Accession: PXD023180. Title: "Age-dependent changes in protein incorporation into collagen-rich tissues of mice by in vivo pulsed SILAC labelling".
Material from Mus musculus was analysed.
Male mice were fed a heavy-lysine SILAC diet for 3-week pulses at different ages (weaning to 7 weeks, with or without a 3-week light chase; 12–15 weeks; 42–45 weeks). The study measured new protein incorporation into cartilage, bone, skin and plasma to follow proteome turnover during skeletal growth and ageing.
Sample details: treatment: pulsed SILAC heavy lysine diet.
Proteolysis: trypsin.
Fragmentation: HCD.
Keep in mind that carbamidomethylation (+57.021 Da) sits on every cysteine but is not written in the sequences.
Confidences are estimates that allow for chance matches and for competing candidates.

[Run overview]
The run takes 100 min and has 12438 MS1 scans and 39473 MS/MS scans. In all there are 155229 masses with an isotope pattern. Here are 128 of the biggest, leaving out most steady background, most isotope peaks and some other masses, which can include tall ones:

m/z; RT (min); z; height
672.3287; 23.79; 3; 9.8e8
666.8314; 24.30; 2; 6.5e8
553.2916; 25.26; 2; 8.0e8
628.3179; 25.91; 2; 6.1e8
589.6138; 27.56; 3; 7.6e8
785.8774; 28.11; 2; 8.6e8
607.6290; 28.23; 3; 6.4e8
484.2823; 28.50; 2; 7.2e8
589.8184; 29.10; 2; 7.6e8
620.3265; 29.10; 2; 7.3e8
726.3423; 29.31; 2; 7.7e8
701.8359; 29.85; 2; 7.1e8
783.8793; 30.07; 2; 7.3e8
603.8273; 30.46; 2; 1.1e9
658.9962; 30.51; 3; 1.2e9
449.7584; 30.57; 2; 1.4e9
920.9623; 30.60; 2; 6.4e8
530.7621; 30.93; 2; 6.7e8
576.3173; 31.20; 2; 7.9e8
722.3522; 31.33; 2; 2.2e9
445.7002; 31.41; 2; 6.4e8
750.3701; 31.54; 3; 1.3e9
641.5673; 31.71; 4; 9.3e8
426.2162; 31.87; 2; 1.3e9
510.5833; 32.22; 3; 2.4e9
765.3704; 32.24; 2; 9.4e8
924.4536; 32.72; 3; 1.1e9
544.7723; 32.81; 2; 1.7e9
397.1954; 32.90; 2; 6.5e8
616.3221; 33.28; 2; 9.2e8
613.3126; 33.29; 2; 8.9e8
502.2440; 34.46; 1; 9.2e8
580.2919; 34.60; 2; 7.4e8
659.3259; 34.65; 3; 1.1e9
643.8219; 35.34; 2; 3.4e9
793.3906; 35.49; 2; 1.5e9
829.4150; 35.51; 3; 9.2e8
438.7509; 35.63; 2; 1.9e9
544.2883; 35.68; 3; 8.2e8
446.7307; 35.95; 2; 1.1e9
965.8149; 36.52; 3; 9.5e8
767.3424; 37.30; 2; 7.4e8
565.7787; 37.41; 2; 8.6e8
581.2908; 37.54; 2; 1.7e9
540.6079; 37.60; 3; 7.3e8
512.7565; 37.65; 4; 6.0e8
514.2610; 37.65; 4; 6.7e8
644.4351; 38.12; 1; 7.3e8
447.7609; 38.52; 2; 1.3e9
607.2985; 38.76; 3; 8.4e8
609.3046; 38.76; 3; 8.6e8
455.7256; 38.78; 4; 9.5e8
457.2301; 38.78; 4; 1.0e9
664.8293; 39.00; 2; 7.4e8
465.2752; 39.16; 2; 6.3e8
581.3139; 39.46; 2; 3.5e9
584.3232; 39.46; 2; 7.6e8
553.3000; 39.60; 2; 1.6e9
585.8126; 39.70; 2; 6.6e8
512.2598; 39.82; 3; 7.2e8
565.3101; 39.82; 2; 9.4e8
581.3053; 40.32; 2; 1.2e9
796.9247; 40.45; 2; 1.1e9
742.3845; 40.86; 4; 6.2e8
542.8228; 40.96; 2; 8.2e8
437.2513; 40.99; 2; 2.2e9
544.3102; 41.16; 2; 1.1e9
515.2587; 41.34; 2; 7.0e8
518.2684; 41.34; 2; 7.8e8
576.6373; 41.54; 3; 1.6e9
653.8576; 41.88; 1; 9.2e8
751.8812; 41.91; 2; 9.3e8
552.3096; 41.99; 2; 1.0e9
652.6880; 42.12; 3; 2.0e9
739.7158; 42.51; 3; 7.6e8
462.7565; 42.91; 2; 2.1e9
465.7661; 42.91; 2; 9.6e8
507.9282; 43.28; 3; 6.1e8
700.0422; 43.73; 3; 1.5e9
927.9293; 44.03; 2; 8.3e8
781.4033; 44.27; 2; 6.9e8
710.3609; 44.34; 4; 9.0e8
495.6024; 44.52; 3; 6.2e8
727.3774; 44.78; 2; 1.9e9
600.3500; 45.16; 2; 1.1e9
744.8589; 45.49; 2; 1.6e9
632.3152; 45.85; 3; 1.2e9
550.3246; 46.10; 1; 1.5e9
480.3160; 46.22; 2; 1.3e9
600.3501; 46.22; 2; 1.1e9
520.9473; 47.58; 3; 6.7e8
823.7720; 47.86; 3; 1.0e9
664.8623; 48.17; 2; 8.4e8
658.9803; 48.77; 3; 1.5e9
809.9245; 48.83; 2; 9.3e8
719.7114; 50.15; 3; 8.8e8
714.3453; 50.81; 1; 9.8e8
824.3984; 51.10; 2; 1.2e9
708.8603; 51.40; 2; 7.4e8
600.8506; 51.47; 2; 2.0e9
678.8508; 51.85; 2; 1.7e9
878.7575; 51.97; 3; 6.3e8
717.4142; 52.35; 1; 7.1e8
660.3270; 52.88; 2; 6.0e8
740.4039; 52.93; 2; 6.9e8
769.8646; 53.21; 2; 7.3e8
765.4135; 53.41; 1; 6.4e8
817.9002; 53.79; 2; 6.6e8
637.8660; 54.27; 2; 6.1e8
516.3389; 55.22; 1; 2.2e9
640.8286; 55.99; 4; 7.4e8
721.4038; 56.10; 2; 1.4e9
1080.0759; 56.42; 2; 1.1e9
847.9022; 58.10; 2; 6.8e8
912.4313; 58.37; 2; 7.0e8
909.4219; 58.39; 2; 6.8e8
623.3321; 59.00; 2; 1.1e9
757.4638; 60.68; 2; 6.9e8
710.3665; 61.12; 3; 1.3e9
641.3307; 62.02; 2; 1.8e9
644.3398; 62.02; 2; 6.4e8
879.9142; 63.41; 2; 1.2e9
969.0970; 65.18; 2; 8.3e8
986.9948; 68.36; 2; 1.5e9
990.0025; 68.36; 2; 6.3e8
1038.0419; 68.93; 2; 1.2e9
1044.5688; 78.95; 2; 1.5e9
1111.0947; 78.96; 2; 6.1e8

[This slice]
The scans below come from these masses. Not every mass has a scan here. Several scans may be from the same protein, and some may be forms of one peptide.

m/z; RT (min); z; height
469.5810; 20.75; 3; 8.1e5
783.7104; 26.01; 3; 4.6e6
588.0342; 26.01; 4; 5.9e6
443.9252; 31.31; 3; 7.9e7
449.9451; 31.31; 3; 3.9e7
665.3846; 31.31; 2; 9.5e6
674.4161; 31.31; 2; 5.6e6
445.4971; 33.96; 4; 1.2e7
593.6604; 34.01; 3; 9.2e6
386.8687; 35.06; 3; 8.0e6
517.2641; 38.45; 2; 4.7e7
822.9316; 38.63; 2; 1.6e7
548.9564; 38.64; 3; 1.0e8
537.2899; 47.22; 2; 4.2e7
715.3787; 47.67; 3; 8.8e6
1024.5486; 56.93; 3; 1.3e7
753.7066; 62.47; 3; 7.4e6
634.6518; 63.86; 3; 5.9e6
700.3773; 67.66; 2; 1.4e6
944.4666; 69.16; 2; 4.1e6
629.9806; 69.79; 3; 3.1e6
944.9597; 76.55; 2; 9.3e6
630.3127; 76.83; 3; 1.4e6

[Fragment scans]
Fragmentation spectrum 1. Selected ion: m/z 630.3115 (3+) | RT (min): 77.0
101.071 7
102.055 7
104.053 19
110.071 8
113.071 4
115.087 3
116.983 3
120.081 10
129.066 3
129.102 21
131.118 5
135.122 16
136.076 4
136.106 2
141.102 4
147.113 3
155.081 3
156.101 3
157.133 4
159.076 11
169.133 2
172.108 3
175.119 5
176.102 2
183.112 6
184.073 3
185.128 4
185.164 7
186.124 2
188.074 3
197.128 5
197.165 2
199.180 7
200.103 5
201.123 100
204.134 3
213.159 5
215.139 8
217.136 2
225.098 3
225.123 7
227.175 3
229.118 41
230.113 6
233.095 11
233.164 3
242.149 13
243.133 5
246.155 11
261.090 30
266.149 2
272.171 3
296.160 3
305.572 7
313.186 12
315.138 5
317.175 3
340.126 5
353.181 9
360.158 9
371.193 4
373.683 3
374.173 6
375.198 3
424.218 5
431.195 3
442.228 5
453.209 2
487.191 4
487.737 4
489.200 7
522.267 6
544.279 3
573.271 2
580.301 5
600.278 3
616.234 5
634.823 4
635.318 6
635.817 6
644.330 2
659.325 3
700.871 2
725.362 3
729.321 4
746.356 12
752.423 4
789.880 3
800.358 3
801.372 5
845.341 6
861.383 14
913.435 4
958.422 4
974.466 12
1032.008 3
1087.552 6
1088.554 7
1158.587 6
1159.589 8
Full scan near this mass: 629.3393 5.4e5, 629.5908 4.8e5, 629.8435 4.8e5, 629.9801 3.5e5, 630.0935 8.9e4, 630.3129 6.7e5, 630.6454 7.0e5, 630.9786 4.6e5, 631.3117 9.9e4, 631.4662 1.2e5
Fragment ions: 175.119 [y1], 246.155 [y2], 375.198 [y3], 522.267 [y4], 659.325 [y5], 746.356 [y6], 373.683 [y6++], 861.383 [y7], 431.195 [y7++], 974.466 [y8], 487.737 [y8++], 1087.552 [y9], 544.279 [y9++], 1158.587 [y10], 229.118 [b2], 360.158 [b3], 489.200 [b4], 801.372 [b7], 634.823 [y11-H2O++], 635.318 [y11-NH3++], 201.123 [a2], 157.133 [AL-CO internal], 172.108 [QA-CO internal], 185.128 [AL internal], 199.180 [LI-CO internal], 200.103 [QA internal], 215.139 [EL-CO internal], 225.098 [SH internal], 225.123 [EL-H2O internal], 227.175 [LI internal], 233.095 [ME-CO internal], 242.149 [LQ internal], 243.133 [EL internal], 261.090 [ME internal], 313.186 [LQA internal], 340.126 [DSH internal], 353.181 [ELQ-H2O internal], 371.193 [ELQ internal], 374.173 [LME internal], 442.228 [ELQA internal], 453.209 [IDSH internal], 487.191 [DSHF internal], 101.071 [immonium Q], 102.055 [immonium E], 104.053 [immonium M], 110.071 [immonium H], 120.081 [immonium F], 635.817 [y11-NH3++ M+1], 1088.554 [y9 M+1], 1159.589 [y10 M+1]
Sequences that fit:
* DLMELQALIDSHFEAR selected as M+1: 65%
* DLMELQ[+0.9840]ALIDSHFEAR: 25%
The 1 Da shift has two readings: isotope or deamidation.

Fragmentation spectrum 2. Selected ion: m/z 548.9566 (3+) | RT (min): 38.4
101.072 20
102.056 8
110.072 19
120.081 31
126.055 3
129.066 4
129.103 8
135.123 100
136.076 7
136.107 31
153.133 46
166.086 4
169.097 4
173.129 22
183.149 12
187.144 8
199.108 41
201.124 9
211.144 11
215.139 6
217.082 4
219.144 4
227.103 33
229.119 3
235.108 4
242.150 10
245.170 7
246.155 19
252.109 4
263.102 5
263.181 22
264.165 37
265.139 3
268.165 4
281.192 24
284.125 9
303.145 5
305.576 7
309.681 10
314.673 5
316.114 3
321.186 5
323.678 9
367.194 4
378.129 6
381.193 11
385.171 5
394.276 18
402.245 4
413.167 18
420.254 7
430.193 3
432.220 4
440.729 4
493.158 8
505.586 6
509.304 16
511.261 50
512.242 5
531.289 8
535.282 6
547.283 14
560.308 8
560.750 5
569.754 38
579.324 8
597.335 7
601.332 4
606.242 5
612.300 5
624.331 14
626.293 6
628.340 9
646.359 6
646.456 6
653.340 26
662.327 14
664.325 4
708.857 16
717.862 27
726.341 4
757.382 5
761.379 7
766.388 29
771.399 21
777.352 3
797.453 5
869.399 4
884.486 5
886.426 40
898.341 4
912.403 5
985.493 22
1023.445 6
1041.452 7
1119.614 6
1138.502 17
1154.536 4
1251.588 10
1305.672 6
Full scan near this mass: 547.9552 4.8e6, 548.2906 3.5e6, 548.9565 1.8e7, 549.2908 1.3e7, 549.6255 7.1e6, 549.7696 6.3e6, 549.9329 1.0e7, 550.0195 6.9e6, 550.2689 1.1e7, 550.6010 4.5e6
Fragment ions: 153.133 [y1], 281.192 [y2], 394.276 [y3], 509.304 [y4], 624.331 [y5], 771.399 [y6], 886.426 [y7], 985.493 [y8], 1119.614 [y9], 560.308 [y9++], 1305.672 [y11], 653.340 [y11++], 717.862 [y12++], 766.388 [y13++], 511.261 [y13+++], 211.144 [b2], 1251.588 [b11], 626.293 [b11++], 135.123 [y1-H2O], 136.107 [y1-NH3], 263.181 [y2-H2O], 264.165 [y2-NH3], 869.399 [y7-NH3], 708.857 [y12-H2O++], 757.382 [y13-H2O++], 183.149 [a2], 199.108 [PE-CO internal], 201.124 [DI-CO internal], 227.103 [PE internal], 229.119 [DI internal], 235.108 [DF-CO internal], 242.150 [IQ internal], 263.102 [DF internal], 284.125 [PEG internal], 316.114 [EGE internal], 321.186 [GEK[+6.0201] internal], 378.129 [DFD internal], 413.167 [PEGE internal], 420.254 [GEK[+6.0201]V internal], 493.158 [DFDD internal], 547.283 [PEGEK[+6.0201] internal], 101.072 [immonium Q], 102.056 [immonium E], 120.081 [immonium F]
Sequences that fit:
* IPEGEK[+6.0201]VDFDDIQK[+6.0201]: 99%

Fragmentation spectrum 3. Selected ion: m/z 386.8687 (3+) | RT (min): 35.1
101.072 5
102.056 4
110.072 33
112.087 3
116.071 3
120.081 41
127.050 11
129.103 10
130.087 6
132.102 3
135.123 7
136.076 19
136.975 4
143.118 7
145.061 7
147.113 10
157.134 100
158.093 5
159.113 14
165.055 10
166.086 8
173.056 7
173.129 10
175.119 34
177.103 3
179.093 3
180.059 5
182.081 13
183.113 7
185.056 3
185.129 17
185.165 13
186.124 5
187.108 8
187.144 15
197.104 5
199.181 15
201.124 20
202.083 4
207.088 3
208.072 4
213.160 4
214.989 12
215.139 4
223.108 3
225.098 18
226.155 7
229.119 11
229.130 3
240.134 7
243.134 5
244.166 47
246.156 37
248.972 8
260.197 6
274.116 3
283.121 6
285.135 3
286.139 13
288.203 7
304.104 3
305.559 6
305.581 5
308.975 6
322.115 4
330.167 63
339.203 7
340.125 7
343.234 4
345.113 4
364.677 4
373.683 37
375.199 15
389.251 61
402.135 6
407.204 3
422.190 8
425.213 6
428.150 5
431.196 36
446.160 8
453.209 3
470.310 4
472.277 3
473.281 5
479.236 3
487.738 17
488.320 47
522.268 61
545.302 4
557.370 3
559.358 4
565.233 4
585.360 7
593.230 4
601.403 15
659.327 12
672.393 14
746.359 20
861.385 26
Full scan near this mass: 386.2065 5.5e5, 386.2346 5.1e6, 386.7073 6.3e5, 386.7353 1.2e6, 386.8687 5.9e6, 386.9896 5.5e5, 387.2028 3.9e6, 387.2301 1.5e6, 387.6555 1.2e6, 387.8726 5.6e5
Fragment ions: 175.119 [y1], 246.156 [y2], 375.199 [y3], 522.268 [y4], 659.327 [y5], 330.167 [y5++], 746.359 [y6], 373.683 [y6++], 861.385 [y7], 431.196 [y7++], 487.738 [y8++], 185.129 [b2], 158.093 [y1-NH3], 229.130 [y2-NH3], 364.677 [y6-H2O++], 422.190 [y7-H2O++], 157.134 [a2], 197.104 [SH-CO internal], 201.124 [ID-CO internal], 207.088 [SH-H2O internal], 225.098 [SH internal], 229.119 [ID internal], 285.135 [HF internal], 322.115 [DSH-H2O internal], 340.125 [DSH internal], 453.209 [IDSH internal], 102.056 [immonium E], 110.072 [immonium H], 112.087 [immonium R-NH3], 120.081 [immonium F]
Sequences that fit:
* ALIDSHFEAR: 99%

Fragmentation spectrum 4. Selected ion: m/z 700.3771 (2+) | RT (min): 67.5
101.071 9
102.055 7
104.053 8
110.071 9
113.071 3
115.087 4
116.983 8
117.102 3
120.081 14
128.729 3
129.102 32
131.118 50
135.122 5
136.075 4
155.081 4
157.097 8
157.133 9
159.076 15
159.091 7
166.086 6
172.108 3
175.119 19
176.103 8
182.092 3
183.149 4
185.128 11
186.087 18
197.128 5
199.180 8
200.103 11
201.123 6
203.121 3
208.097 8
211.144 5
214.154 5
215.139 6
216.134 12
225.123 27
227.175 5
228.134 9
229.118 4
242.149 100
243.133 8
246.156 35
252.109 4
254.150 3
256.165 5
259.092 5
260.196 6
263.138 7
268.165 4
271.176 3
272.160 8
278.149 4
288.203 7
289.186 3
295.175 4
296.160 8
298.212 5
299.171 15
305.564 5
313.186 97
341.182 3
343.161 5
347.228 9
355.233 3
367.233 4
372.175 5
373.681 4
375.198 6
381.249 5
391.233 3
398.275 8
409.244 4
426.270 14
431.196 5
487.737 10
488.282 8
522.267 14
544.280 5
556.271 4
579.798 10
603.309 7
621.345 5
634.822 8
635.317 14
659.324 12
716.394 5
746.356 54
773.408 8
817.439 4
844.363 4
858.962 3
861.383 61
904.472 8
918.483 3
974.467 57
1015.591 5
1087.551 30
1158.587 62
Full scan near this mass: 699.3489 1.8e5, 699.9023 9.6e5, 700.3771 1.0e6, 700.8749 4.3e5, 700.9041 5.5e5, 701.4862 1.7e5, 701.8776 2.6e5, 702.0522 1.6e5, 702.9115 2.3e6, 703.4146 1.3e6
Against scan 3, this peptide measures about 241.16 Da heavier. Shared peaks include scan 3's y3, y4, y5, y6, y6++, y7, y7++ and y8++.
Fragment ions: 175.119 [y1], 246.156 [y2], 375.198 [y3], 522.267 [y4], 659.324 [y5], 746.356 [y6], 373.681 [y6++], 861.383 [y7], 431.196 [y7++], 974.467 [y8], 487.737 [y8++], 1087.551 [y9], 544.280 [y9++], 1158.587 [y10], 579.798 [y10++], 242.149 [b2], 313.186 [b3], 426.270 [b4], 844.363 [y7-NH3], 634.822 [y11-H2O++], 635.317 [y11-NH3++], 225.123 [b2-NH3], 295.175 [b3-H2O], 296.160 [b3-NH3], 409.244 [b4-NH3], 214.154 [a2], 398.275 [a4], 157.133 [AL-CO internal], 172.108 [QA-CO internal], 185.128 [AL internal], 199.180 [LI-CO internal], 200.103 [QA internal], 201.123 [ID-CO internal], 227.175 [LI internal], 229.118 [ID internal], 298.212 [ALI internal], 101.071 [immonium Q], 102.055 [immonium E], 110.071 [immonium H], 120.081 [immonium F]
Sequences that fit:
* LQALIDSHFEAR: 90%

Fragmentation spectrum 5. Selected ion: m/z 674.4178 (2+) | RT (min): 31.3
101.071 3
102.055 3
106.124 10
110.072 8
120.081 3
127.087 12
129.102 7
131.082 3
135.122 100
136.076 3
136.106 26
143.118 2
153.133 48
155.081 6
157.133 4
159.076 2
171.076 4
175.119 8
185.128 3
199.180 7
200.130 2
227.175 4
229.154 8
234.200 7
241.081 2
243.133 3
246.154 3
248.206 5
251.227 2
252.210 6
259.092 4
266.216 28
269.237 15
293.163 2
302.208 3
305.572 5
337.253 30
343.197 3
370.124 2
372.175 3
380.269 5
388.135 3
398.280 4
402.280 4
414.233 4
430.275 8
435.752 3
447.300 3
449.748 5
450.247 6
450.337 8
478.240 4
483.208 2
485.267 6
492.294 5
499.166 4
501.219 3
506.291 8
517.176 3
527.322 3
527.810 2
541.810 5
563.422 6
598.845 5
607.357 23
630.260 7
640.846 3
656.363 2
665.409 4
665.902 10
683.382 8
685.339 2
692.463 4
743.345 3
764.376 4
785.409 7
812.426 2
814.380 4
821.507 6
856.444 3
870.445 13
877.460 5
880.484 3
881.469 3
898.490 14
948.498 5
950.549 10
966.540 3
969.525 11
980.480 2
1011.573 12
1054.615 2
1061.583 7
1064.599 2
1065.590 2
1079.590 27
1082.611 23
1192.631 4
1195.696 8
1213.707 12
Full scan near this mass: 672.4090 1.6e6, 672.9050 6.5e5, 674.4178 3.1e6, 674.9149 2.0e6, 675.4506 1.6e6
Fragment ions: 153.133 [y1], 266.216 [y2], 337.253 [y3], 450.337 [y4], 563.422 [y5], 692.463 [y6], 821.507 [y7], 950.549 [y8], 1079.590 [y9], 1213.707 [y10], 607.357 [y10++], 269.237 [b2], 398.280 [b3], 527.322 [b4], 656.363 [b5], 785.409 [b6], 898.490 [b7], 449.748 [b7++], 1011.573 [b8], 506.291 [b8++], 1082.611 [b9], 541.810 [b9++], 1195.696 [b10], 135.122 [y1-H2O], 136.106 [y1-NH3], 248.206 [y2-H2O], 1061.583 [y9-H2O], 598.845 [y10-NH3++], 251.227 [b2-H2O], 252.210 [b2-NH3], 380.269 [b3-H2O], 880.484 [b7-H2O], 881.469 [b7-NH3], 1064.599 [b9-H2O], 1065.590 [b9-NH3], 1054.615 [a9], 665.409 [parent-H2O++], 665.902 [parent-NH3++], 157.133 [IA-CO internal], 185.128 [IA internal], 199.180 [LI-CO internal], 227.175 [LI internal], 241.081 [EE-H2O internal], 243.133 [EL internal], 259.092 [EE internal], 370.124 [EEE-H2O internal], 372.175 [EEL internal], 388.135 [EEE internal], 501.219 [EEEL internal], 517.176 [EEEE internal], 102.055 [immonium E], 450.247 [b7++ M+1]
Sequences that fit:
* K[+6.0201]K[+6.0201]EEEELIALK[+6.0201]: 99%

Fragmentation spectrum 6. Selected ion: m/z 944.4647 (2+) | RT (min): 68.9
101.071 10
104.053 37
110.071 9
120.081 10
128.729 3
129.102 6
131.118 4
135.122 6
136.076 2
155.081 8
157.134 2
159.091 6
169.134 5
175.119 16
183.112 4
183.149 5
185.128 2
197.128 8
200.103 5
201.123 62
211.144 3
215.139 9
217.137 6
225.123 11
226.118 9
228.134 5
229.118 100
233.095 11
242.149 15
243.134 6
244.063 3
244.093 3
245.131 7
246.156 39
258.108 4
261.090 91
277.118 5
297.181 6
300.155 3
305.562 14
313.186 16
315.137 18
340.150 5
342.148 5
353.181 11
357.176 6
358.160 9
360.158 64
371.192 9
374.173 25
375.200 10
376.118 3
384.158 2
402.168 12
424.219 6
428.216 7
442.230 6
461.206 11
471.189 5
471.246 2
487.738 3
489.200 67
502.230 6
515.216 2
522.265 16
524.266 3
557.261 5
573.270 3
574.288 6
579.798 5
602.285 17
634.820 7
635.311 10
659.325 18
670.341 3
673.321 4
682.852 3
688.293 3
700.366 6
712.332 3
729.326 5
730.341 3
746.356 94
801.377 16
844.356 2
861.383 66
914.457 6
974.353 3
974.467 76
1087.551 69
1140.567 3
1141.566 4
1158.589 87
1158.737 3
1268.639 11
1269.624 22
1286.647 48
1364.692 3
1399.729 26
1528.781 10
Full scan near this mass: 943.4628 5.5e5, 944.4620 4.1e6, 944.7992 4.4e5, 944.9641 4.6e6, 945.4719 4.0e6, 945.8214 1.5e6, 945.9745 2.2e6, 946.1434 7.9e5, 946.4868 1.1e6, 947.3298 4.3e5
Relative to scan 4, the neutral mass is about 488.18 Da heavier. Shared peaks include scan 4's y5, y6, y7, y8, y8++, y9, y10 and y10++. Moved by the same mass: that scan's b2 to 730.341 (b6 here), b3 to 801.377 (b7 here), b4 to 914.457 (b8 here).
Fragment ions: 175.119 [y1], 246.156 [y2], 375.200 [y3], 522.265 [y4], 659.325 [y5], 746.356 [y6], 861.383 [y7], 974.467 [y8], 487.738 [y8++], 1087.551 [y9], 1158.589 [y10], 579.798 [y10++], 1286.647 [y11], 1399.729 [y12], 700.366 [y12++], 1528.781 [y13], 229.118 [b2], 360.158 [b3], 489.200 [b4], 602.285 [b5], 730.341 [b6], 801.377 [b7], 914.457 [b8], 729.326 [y6-NH3], 844.356 [y7-NH3], 1140.567 [y10-H2O], 1141.566 [y10-NH3], 1268.639 [y11-H2O], 1269.624 [y11-NH3], 634.820 [y11-H2O++], 635.311 [y11-NH3++], 342.148 [b3-H2O], 471.189 [b4-H2O], 712.332 [b6-H2O], 201.123 [a2], 461.206 [a4], 574.288 [a5], 157.134 [AL-CO internal], 185.128 [AL internal], 200.103 [QA internal], 215.139 [EL-CO internal], 217.137 [LM-CO internal], 225.123 [EL-H2O internal], 233.095 [ME-CO internal], 242.149 [LQ internal], 243.134 [EL internal], 245.131 [LM internal], 261.090 [ME internal], 277.118 [FE internal], 313.186 [LQA internal], 353.181 [ELQ-H2O internal], 371.192 [ELQ internal], 374.173 [LME internal], 442.230 [ELQA internal], 502.230 [MELQ internal], 101.071 [immonium Q], 104.053 [immonium M], 110.071 [immonium H], 120.081 [immonium F]
Sequences that fit:
* DLMELQALIDSHFEAR: 99%

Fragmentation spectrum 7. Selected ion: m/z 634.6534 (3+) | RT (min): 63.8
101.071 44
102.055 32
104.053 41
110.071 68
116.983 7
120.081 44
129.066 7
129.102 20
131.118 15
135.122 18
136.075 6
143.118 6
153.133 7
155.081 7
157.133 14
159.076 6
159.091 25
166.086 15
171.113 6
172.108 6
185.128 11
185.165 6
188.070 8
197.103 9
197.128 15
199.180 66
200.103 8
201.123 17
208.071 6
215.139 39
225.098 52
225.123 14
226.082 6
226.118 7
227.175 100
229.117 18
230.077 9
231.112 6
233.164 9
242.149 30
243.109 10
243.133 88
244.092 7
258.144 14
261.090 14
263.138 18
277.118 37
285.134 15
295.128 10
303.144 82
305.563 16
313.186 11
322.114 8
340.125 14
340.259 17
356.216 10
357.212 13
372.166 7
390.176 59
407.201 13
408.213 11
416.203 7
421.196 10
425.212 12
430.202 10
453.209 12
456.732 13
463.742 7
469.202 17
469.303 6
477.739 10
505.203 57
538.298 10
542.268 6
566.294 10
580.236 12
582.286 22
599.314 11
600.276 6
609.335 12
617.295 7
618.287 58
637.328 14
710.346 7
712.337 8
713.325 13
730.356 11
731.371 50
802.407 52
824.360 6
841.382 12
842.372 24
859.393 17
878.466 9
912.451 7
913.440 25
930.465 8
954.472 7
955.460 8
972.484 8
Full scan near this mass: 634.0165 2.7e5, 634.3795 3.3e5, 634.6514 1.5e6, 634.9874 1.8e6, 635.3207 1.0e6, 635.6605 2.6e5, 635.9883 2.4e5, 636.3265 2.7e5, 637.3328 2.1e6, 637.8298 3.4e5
Fragment ions: 166.086 [y1], 303.144 [y2], 390.176 [y3], 505.203 [y4], 618.287 [y5], 731.371 [y6], 802.407 [y7], 930.465 [y8], 243.109 [b2], 599.314 [b5], 730.356 [b6], 859.393 [b7], 430.202 [b7++], 972.484 [b8], 285.134 [y2-H2O], 372.166 [y3-H2O], 600.276 [y5-H2O], 912.451 [y8-H2O], 913.440 [y8-NH3], 456.732 [y8-H2O++], 225.098 [b2-H2O], 226.082 [b2-NH3], 469.202 [b4-NH3], 582.286 [b5-NH3], 712.337 [b6-H2O], 713.325 [b6-NH3], 841.382 [b7-H2O], 842.372 [b7-NH3], 421.196 [b7-H2O++], 954.472 [b8-H2O], 955.460 [b8-NH3], 477.739 [b8-H2O++], 101.071 [a1], 157.133 [AL-CO internal], 172.108 [QA-CO internal], 185.128 [AL internal], 199.180 [LI-CO internal], 200.103 [QA internal], 201.123 [DL-CO internal], 215.139 [EL-CO internal], 225.123 [EL-H2O internal], 227.175 [LI internal], 229.117 [DL internal], 242.149 [LQ internal], 243.133 [EL internal], 261.090 [ME internal], 313.186 [LQA internal], 322.114 [DSH-H2O internal], 340.125 [DSH internal], 357.212 [KDL internal], 453.209 [IDSH internal], 102.055 [immonium E], 104.053 [immonium M], 110.071 [immonium H], 120.081 [immonium F]
Sequences that fit:
* QNKDLMELQALIDSHF: 99%

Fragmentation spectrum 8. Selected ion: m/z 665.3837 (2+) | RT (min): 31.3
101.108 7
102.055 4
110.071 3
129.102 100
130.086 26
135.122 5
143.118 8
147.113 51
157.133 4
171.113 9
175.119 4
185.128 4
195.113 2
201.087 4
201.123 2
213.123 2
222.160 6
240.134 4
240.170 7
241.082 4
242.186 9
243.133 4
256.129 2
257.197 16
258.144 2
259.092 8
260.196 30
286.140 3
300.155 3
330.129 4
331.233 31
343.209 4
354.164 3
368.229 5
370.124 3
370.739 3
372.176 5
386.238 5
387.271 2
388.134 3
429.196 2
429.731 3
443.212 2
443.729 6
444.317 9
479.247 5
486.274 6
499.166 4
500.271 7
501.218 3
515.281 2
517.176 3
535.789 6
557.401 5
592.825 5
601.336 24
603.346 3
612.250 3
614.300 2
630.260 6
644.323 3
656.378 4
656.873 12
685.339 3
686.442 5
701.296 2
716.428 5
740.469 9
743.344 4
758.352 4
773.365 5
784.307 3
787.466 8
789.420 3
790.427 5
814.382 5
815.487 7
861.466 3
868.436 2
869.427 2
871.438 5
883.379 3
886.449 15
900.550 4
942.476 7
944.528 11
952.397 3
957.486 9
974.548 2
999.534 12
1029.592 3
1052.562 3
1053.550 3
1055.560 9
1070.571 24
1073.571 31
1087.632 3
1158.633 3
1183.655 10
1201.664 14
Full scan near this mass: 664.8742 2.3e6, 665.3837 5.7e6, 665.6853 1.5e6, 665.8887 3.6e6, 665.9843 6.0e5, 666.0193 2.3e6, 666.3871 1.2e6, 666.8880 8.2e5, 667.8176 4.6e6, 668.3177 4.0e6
Fragment ions: 147.113 [y1], 260.196 [y2], 331.233 [y3], 444.317 [y4], 557.401 [y5], 686.442 [y6], 815.487 [y7], 944.528 [y8], 1073.571 [y9], 1201.664 [y10], 601.336 [y10++], 257.197 [b2], 386.238 [b3], 515.281 [b4], 644.323 [b5], 773.365 [b6], 886.449 [b7], 443.729 [b7++], 999.534 [b8], 500.271 [b8++], 1070.571 [b9], 535.789 [b9++], 1183.655 [b10], 129.102 [y1-H2O], 130.086 [y1-NH3], 242.186 [y2-H2O], 1055.560 [y9-H2O], 592.825 [y10-NH3++], 240.170 [b2-NH3], 368.229 [b3-H2O], 868.436 [b7-H2O], 869.427 [b7-NH3], 1052.562 [b9-H2O], 1053.550 [b9-NH3], 101.108 [a1], 656.378 [parent-H2O++], 656.873 [parent-NH3++], 157.133 [IA-CO internal], 185.128 [IA internal], 240.134 [KE-H2O internal], 241.082 [EE-H2O internal], 243.133 [EL internal], 258.144 [KE internal], 259.092 [EE internal], 354.164 [EEL-H2O internal], 370.124 [EEE-H2O internal], 372.176 [EEL internal], 388.134 [EEE internal], 501.218 [EEEL internal], 517.176 [EEEE internal], 102.055 [immonium E]
Sequences that fit:
* KKEEEELIALK: 99%

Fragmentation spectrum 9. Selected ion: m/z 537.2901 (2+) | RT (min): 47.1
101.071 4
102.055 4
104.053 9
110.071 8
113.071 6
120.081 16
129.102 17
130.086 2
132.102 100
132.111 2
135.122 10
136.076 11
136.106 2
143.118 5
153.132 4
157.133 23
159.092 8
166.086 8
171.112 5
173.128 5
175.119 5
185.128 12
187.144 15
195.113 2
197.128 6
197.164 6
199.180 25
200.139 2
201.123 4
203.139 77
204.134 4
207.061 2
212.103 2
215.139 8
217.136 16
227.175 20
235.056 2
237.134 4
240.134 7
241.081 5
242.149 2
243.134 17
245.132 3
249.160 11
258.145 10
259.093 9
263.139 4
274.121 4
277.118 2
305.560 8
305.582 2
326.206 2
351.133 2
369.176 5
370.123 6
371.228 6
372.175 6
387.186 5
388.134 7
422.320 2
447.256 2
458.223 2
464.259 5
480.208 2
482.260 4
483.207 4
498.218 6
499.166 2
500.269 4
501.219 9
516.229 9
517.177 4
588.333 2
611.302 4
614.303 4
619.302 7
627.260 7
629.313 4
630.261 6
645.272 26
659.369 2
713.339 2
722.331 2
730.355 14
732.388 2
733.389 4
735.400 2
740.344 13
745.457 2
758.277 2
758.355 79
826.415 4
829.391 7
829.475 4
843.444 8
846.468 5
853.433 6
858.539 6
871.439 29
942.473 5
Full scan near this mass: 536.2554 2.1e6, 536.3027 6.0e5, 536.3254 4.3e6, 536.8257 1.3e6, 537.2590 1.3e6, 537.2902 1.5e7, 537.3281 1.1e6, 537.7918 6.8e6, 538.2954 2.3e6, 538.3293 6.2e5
Fragment ions: 132.102 [y1], 203.139 [y2], 258.145 [b2], 387.186 [b3], 516.229 [b4], 645.272 [b5], 758.355 [b6], 871.439 [b7], 942.473 [b8], 185.128 [y2-H2O], 240.134 [b2-H2O], 369.176 [b3-H2O], 498.218 [b4-H2O], 627.260 [b5-H2O], 740.344 [b6-H2O], 853.433 [b7-H2O], 843.444 [a7], 199.180 [LI-CO internal], 215.139 [EL-CO internal], 227.175 [LI internal], 241.081 [EE-H2O internal], 243.134 [EL internal], 259.093 [EE internal], 370.123 [EEE-H2O internal], 372.175 [EEL internal], 388.134 [EEE internal], 501.219 [EEEL internal], 517.177 [EEEE internal], 102.055 [immonium E]
Sequences that fit:
* KEEEELIAL: 99%

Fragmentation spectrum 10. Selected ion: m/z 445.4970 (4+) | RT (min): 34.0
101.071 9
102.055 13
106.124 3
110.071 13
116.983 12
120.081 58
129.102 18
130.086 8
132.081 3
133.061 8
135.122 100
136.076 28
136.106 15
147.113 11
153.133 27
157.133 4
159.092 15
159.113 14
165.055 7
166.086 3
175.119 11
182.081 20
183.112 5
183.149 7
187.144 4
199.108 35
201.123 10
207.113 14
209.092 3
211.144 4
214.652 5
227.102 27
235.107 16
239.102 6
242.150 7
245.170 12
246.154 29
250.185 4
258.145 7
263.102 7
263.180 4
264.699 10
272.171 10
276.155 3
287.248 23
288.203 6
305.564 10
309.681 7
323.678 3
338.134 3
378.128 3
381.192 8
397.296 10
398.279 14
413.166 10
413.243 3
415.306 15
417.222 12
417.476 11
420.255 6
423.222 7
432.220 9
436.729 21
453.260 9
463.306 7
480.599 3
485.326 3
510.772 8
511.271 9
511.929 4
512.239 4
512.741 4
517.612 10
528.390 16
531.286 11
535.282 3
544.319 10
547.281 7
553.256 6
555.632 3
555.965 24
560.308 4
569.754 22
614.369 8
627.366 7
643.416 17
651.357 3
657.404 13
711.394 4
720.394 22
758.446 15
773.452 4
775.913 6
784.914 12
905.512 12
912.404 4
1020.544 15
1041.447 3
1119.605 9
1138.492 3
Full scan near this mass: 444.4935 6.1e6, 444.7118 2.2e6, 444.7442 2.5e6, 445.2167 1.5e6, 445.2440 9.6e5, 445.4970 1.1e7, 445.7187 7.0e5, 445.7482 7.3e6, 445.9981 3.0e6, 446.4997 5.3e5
Relative to scan 2, this peptide measures about 134.11 Da heavier. The peaks in common include scan 2's b2 and y1. Moved by the same mass: that scan's y2 to 415.306 (y3 here), y3 to 528.390 (y4 here), y4 to 643.416 (y5 here), y5 to 758.446 (y6 here), y6 to 905.512 (y7 here).
Fragment ions: 153.133 [y1], 287.248 [y2], 415.306 [y3], 528.390 [y4], 264.699 [y4++], 643.416 [y5], 758.446 [y6], 905.512 [y7], 453.260 [y7++], 1020.544 [y8], 510.772 [y8++], 1119.605 [y9], 560.308 [y9++], 627.366 [y10++], 720.394 [y12++], 480.599 [y12+++], 784.914 [y13++], 555.965 [y14+++], 211.144 [b2], 511.271 [b9++], 135.122 [y1-H2O], 136.106 [y1-NH3], 397.296 [y3-H2O], 398.279 [y3-NH3], 711.394 [y12-H2O++], 775.913 [y13-H2O++], 183.149 [a2], 378.128 [DFD internal], 413.166 [PEGE internal], 420.255 [GEK[+6.0201]V internal], 547.281 [PEGEK[+6.0201] internal], 101.071 [immonium Q], 102.055 [immonium E], 120.081 [immonium F]
Sequences that fit:
* IPEGEK[+6.0201]VDFDDIQK[+6.0201]K[+6.0201]: 99%

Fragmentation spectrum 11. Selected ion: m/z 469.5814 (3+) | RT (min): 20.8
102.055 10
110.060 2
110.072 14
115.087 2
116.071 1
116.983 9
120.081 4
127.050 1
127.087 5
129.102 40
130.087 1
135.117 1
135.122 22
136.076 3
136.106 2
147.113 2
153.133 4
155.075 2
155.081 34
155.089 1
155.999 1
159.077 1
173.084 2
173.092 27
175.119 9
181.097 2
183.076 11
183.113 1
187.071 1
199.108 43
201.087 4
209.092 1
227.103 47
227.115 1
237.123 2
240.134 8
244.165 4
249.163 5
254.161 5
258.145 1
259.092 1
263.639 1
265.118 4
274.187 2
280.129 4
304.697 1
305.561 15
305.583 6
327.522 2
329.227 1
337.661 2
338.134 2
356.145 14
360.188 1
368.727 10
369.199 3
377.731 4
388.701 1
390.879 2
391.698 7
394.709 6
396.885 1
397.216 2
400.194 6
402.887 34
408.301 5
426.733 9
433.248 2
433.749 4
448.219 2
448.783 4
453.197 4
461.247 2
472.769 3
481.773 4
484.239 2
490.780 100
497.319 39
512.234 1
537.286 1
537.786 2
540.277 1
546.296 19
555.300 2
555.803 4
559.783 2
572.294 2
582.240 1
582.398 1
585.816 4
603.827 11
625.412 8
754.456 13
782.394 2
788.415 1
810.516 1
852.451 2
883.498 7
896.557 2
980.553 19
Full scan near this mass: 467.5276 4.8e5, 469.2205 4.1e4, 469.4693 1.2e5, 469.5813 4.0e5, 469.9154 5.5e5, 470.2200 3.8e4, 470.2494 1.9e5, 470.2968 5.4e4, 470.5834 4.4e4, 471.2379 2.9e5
Fragment ions: 147.113 [y1], 244.165 [y2], 497.319 [y4], 249.163 [y4++], 625.412 [y5], 754.456 [y6], 377.731 [y6++], 883.498 [y7], 980.553 [y8], 490.780 [y8++], 555.300 [y9++], 603.827 [y10++], 402.887 [y10+++], 201.087 [b2], 129.102 [y1-H2O], 130.087 [y1-NH3], 304.697 [y5-NH3++], 368.727 [y6-H2O++], 433.248 [y7-H2O++], 481.773 [y8-H2O++], 546.296 [y9-H2O++], 183.076 [b2-H2O], 280.129 [b3-H2O], 102.055 [a1], 173.092 [a2], 199.108 [PE-CO internal], 209.092 [PE-H2O internal], 227.103 [PE internal], 240.134 [EK-H2O internal], 254.161 [PR internal], 258.145 [EK internal], 259.092 [EE internal], 338.134 [EPE-H2O internal], 356.145 [EPE internal], 453.197 [PEPE internal], 484.239 [PEEK internal], 582.240 [PEPEE internal]
Sequences that fit:
* EAPEPEEKPRPK: 99%

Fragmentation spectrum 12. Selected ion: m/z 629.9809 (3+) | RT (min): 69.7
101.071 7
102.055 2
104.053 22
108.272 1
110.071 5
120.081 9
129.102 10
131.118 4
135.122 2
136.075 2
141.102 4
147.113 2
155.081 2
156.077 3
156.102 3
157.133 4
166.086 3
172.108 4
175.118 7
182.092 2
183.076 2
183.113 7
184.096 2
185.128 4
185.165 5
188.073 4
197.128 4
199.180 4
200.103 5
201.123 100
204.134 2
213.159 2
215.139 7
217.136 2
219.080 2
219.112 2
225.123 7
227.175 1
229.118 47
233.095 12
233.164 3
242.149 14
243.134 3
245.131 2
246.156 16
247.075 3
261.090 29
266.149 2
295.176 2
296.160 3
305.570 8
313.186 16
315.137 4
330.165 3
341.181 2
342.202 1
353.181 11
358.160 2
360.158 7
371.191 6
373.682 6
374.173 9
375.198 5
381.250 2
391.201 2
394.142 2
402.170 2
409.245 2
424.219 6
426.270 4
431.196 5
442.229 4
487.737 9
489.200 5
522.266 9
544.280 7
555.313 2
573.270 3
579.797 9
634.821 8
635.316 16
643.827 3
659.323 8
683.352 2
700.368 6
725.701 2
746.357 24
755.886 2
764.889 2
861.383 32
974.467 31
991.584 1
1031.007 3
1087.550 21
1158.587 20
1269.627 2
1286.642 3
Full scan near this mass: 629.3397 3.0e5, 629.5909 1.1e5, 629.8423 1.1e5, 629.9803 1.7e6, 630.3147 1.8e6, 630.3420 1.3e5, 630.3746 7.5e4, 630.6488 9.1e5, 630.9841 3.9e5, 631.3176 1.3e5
Same neutral mass as scan 6, at another charge. Recurring here: that scan's y7, y8, y8++, y9, y10, y10++, y11 and y12++.
Fragment ions: 175.118 [y1], 246.156 [y2], 375.198 [y3], 522.266 [y4], 659.323 [y5], 330.165 [y5++], 746.357 [y6], 373.682 [y6++], 861.383 [y7], 431.196 [y7++], 974.467 [y8], 487.737 [y8++], 1087.550 [y9], 544.280 [y9++], 1158.587 [y10], 579.797 [y10++], 1286.642 [y11], 643.827 [y11++], 700.368 [y12++], 764.889 [y13++], 229.118 [b2], 360.158 [b3], 489.200 [b4], 1269.627 [y11-NH3], 634.821 [y11-H2O++], 635.316 [y11-NH3++], 755.886 [y13-H2O++], 201.123 [a2], 157.133 [AL-CO internal], 172.108 [QA-CO internal], 185.128 [AL internal], 199.180 [LI-CO internal], 200.103 [QA internal], 215.139 [EL-CO internal], 217.136 [LM-CO internal], 225.123 [EL-H2O internal], 227.175 [LI internal], 233.095 [ME-CO internal], 242.149 [LQ internal], 243.134 [EL internal], 245.131 [LM internal], 261.090 [ME internal], 313.186 [LQA internal], 342.202 [LID internal], 353.181 [ELQ-H2O internal], 371.191 [ELQ internal], 374.173 [LME internal], 426.270 [LQAL internal], 442.229 [ELQA internal], 101.071 [immonium Q], 102.055 [immonium E], 104.053 [immonium M], 110.071 [immonium H], 120.081 [immonium F]
Sequences that fit:
* DLMELQALIDSHFEAR: 99%

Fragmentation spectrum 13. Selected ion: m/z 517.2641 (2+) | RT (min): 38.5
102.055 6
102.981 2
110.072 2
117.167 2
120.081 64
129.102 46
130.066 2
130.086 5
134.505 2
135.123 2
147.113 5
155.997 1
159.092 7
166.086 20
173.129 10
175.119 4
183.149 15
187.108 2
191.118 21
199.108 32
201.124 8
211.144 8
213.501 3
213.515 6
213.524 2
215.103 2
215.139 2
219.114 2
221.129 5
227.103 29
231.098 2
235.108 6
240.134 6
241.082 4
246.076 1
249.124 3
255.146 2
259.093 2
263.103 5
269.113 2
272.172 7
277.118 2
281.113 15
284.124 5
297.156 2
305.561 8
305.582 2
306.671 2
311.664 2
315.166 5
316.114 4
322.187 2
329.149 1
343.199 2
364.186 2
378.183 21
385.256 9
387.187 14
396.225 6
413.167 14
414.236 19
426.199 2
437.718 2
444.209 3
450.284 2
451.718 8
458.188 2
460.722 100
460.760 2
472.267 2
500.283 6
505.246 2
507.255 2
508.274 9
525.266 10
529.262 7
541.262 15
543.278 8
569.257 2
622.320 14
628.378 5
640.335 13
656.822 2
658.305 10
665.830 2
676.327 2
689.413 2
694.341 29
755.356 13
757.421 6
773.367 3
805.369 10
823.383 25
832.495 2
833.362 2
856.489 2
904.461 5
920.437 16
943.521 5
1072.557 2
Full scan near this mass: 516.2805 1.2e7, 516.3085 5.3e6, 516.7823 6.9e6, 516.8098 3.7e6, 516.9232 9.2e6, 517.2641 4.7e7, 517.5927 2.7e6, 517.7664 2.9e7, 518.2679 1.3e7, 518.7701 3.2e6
Compared with scan 2, this peptide measures about 611.33 Da lighter. Shared peaks include scan 2's b2. Moved by the same mass, divided by the ion's charge: scan 2's y9 to 508.274 (y4 here), y11 to 694.341 (y6 here), y13++ to 460.722 (y8++ here).
Fragment ions: 166.086 [y1], 281.113 [y2], 508.274 [y4], 694.341 [y6], 823.383 [y7], 920.437 [y8], 460.722 [y8++], 211.144 [b2], 263.103 [y2-H2O], 676.327 [y6-H2O], 805.369 [y7-H2O], 451.718 [y8-H2O++], 183.149 [a2], 284.124 [PEG internal], 297.156 [GEK-H2O internal], 315.166 [GEK internal], 316.114 [EGE internal], 343.199 [KVD internal], 413.167 [PEGE internal], 414.236 [GEKV internal], 444.209 [EGEK internal], 541.262 [PEGEK internal], 640.335 [PEGEKV internal], 102.055 [immonium E], 120.081 [immonium F]
Sequences that fit:
* IPEGEKVDF: 99%

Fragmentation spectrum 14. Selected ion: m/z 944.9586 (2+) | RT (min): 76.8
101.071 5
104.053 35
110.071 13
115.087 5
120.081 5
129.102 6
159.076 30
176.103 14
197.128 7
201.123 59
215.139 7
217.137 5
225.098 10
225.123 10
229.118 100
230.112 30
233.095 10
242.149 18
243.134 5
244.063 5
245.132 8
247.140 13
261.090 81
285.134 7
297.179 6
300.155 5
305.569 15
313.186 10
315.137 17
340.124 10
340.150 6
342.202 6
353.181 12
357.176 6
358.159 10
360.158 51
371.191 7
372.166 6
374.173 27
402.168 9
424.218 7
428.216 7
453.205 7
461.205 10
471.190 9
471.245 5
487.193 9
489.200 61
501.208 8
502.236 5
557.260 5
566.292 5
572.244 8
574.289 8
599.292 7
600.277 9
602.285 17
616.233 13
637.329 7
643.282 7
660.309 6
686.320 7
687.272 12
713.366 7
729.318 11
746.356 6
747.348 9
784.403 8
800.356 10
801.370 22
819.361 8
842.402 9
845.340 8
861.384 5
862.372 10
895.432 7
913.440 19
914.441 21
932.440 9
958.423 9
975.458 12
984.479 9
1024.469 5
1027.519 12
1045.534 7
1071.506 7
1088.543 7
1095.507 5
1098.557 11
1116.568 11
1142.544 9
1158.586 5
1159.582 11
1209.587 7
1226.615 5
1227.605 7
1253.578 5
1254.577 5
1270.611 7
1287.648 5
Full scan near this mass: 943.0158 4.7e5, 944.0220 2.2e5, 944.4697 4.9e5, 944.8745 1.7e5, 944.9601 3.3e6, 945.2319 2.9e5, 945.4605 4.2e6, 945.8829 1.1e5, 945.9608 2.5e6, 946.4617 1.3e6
Relative to scan 12, this peptide measures about 0.98 Da heavier. The peaks in common include that scan's b2, b3 and b4. Shifted by that mass: that scan's y1 to 176.103, y2 to 247.140, y5 to 660.309, y6 to 747.348, y7 to 862.372.
Fragment ions: 176.103 [y1], 247.140 [y2], 660.309 [y5], 747.348 [y6], 862.372 [y7], 975.458 [y8], 1088.543 [y9], 1159.582 [y10], 1287.648 [y11], 229.118 [b2], 360.158 [b3], 489.200 [b4], 602.285 [b5], 801.370 [b7], 159.076 [y1-NH3], 230.112 [y2-NH3], 643.282 [y5-NH3], 729.318 [y6-H2O], 845.340 [y7-NH3], 958.423 [y8-NH3], 1071.506 [y9-NH3], 1142.544 [y10-NH3], 1270.611 [y11-NH3], 471.190 [b4-H2O], 201.123 [a2], 461.205 [a4], 574.289 [a5], 215.139 [EL-CO internal], 217.137 [LM-CO internal], 225.098 [SH internal], 225.123 [EL-H2O internal], 233.095 [ME-CO internal], 242.149 [LQ internal], 243.134 [EL internal], 245.132 [LM internal], 261.090 [ME internal], 285.134 [HF internal], 313.186 [LQA internal], 340.124 [DSH internal], 342.202 [LID internal], 353.181 [ELQ-H2O internal], 371.191 [ELQ internal], 372.166 [SHF internal], 374.173 [LME internal], 487.193 [DSHF internal], 501.208 [SHFE internal], 502.236 [MELQ internal], 101.071 [immonium Q], 104.053 [immonium M], 110.071 [immonium H], 120.081 [immonium F]
Sequences that fit:
* DLMELQALIDSHFEAR[+0.9840]: 90%

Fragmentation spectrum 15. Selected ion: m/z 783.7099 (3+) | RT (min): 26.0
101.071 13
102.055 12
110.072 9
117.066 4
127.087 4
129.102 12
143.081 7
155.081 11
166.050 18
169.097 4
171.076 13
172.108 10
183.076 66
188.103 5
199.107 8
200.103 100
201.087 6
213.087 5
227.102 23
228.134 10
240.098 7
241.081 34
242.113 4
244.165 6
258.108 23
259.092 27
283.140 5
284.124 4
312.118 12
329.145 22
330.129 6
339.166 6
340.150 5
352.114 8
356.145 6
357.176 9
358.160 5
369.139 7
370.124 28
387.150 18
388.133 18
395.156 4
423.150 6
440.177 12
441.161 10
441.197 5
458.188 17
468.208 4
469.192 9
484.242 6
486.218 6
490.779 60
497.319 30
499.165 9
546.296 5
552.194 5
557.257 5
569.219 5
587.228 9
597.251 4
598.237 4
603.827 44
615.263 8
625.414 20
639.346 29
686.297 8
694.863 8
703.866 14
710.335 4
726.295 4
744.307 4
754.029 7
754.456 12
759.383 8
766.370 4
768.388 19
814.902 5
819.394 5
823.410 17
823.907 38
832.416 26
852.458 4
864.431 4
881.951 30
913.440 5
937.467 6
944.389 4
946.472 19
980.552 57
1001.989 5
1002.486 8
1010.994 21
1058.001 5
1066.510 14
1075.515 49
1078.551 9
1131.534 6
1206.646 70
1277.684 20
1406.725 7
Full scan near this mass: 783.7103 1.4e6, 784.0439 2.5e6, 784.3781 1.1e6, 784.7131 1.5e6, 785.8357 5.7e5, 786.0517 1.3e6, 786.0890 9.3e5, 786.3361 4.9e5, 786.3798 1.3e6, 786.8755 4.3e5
Relative to scan 11, the neutral mass is about 942.39 Da heavier. Shared peaks include scan 11's y2, y4, y5, y6, y8, y8++ and y10++.
Fragment ions: 244.165 [y2], 497.319 [y4], 625.414 [y5], 754.456 [y6], 980.552 [y8], 490.779 [y8++], 1206.646 [y10], 603.827 [y10++], 1277.684 [y11], 639.346 [y11++], 1406.725 [y12], 703.866 [y12++], 768.388 [y13++], 832.416 [y14++], 881.951 [y15++], 946.472 [y16++], 1010.994 [y17++], 1075.515 [y18++], 200.103 [b2], 329.145 [b3], 458.188 [b4], 587.228 [b5], 686.297 [b6], 129.102 [y1-H2O], 546.296 [y9-H2O++], 694.863 [y12-H2O++], 759.383 [y13-H2O++], 823.410 [y14-H2O++], 823.907 [y14-NH3++], 937.467 [y16-H2O++], 1001.989 [y17-H2O++], 1002.486 [y17-NH3++], 1066.510 [y18-H2O++], 183.076 [b2-NH3], 312.118 [b3-NH3], 440.177 [b4-H2O], 441.161 [b4-NH3], 569.219 [b5-H2O], 172.108 [a2], 169.097 [AP internal], 199.107 [PE-CO internal], 201.087 [EA internal], 227.102 [PE internal], 228.134 [VQ internal], 240.098 [QE-H2O internal], 241.081 [EE-H2O internal], 258.108 [QE internal], 259.092 [EE internal], 330.129 [EEA internal], 339.166 [EVQ-H2O internal], 340.150 [EEV-H2O internal], 356.145 [EPE internal], 357.176 [EVQ internal], 358.160 [EEV internal], 369.139 [QEE-H2O internal], 370.124 [EEE-H2O internal], 387.150 [QEE internal], 388.133 [EEE internal], 484.242 [PEEK internal], 486.218 [EEVQ internal], 710.335 [PEPEEK internal], 101.071 [immonium Q], 102.055 [immonium E]
Sequences that fit:
* AQEEEVQEEAPEPEEKPRPK: 99%

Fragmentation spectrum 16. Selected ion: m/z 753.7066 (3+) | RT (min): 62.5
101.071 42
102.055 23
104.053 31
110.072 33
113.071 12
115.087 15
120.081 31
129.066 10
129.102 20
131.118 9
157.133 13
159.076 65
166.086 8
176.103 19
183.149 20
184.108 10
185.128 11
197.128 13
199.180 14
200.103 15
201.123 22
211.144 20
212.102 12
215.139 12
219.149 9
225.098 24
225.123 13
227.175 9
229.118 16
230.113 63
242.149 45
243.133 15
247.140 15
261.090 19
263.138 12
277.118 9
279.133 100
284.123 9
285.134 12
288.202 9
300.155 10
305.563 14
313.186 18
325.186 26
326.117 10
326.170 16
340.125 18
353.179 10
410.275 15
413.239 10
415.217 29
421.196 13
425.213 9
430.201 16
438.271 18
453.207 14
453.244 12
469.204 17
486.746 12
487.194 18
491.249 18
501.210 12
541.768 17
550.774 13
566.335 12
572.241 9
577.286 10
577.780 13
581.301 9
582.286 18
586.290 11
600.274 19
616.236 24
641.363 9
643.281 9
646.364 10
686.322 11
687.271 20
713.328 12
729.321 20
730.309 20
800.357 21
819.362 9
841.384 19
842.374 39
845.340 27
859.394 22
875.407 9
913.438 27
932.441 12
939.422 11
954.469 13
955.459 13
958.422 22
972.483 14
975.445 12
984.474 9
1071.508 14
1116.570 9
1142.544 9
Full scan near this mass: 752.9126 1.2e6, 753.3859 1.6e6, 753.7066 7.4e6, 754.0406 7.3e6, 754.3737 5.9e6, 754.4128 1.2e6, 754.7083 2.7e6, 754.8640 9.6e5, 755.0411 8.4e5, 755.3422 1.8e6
Fragment ions: 176.103 [y1], 247.140 [y2], 975.445 [y8], 300.155 [b5++], 859.394 [b7], 430.201 [b7++], 972.483 [b8], 486.746 [b8++], 550.774 [b9++], 586.290 [b10++], 159.076 [y1-NH3], 230.113 [y2-NH3], 643.281 [y5-NH3], 729.321 [y6-H2O], 730.309 [y6-NH3], 845.340 [y7-NH3], 958.422 [y8-NH3], 1071.508 [y9-NH3], 1142.544 [y10-NH3], 225.098 [b2-H2O], 469.204 [b4-NH3], 581.301 [b5-H2O], 582.286 [b5-NH3], 713.328 [b6-NH3], 841.384 [b7-H2O], 842.374 [b7-NH3], 421.196 [b7-H2O++], 954.469 [b8-H2O], 955.459 [b8-NH3], 541.768 [b9-H2O++], 577.286 [b10-H2O++], 577.780 [b10-NH3++], 101.071 [a1], 157.133 [AL-CO internal], 185.128 [AL internal], 199.180 [LI-CO internal], 200.103 [QA internal], 201.123 [DL-CO internal], 215.139 [EL-CO internal], 225.123 [EL-H2O internal], 227.175 [LI internal], 229.118 [DL internal], 242.149 [LQ internal], 243.133 [EL internal], 261.090 [ME internal], 277.118 [FE internal], 285.134 [HF internal], 313.186 [LQA internal], 340.125 [DSH internal], 413.239 [ALID internal], 453.207 [IDSH internal], 487.194 [DSHF internal], 501.210 [SHFE internal], 102.055 [immonium E], 104.053 [immonium M], 110.072 [immonium H], 120.081 [immonium F]
Sequences that fit:
* QNKDLMELQALIDSHFEAR[+0.9840]: 40%

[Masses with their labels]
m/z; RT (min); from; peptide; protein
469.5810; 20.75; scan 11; EAPEPEEKPRPK; a variant or close relative of Tnnt3
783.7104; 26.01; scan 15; AQEEEVQEEAPEPEEKPRPK; a variant or close relative of Tnnt3
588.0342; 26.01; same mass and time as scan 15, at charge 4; AQEEEVQEEAPEPEEKPRPK; a variant or close relative of Tnnt3
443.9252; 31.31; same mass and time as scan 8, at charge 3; KKEEEELIALK; Tnnt3 (or a close relative)
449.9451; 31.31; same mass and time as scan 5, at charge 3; K[+6.0201]K[+6.0201]EEEELIALK[+6.0201]; Tnnt3 (or a close relative)
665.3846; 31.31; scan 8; KKEEEELIALK; Tnnt3 (or a close relative)
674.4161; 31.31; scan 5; K[+6.0201]K[+6.0201]EEEELIALK[+6.0201]; Tnnt3 (or a close relative)
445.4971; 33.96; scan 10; IPEGEK[+6.0201]VDFDDIQK[+6.0201]K[+6.0201]; Tnnt3
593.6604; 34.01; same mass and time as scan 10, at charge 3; IPEGEK[+6.0201]VDFDDIQK[+6.0201]K[+6.0201]; Tnnt3
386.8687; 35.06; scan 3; ALIDSHFEAR; Tnnt3
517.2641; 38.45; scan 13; IPEGEKVDF; Tnnt3
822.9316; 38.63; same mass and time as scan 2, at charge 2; IPEGEK[+6.0201]VDFDDIQK[+6.0201]; Tnnt3
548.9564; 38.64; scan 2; IPEGEK[+6.0201]VDFDDIQK[+6.0201]; Tnnt3
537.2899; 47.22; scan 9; KEEEELIAL; Tnnt3 (or a close relative)
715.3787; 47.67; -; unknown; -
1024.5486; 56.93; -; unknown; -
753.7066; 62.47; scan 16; QNKDLMELQALIDSHFEAR[+0.9840] (only a guess); Tnnt3, if the peptide is right
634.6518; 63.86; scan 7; QNKDLMELQALIDSHF; Tnnt3
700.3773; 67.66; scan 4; LQALIDSHFEAR; Tnnt3
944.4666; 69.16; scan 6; DLMELQALIDSHFEAR; Tnnt3
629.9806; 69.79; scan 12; DLMELQALIDSHFEAR; Tnnt3
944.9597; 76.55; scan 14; DLMELQALIDSHFEAR[+0.9840]; Tnnt3
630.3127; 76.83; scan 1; DLMELQALIDSHFEAR selected as M+1 (uncertain); Tnnt3

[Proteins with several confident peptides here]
- Scans 1, 2, 3, 4, 5, 6, 7, 8, 9, 10, 11, 12, 13, 14 and 15: 11 peptides of Troponin T, fast skeletal muscle (Tnnt3, Q9QZ47) or of its close relatives. Scan 16 may belong here too.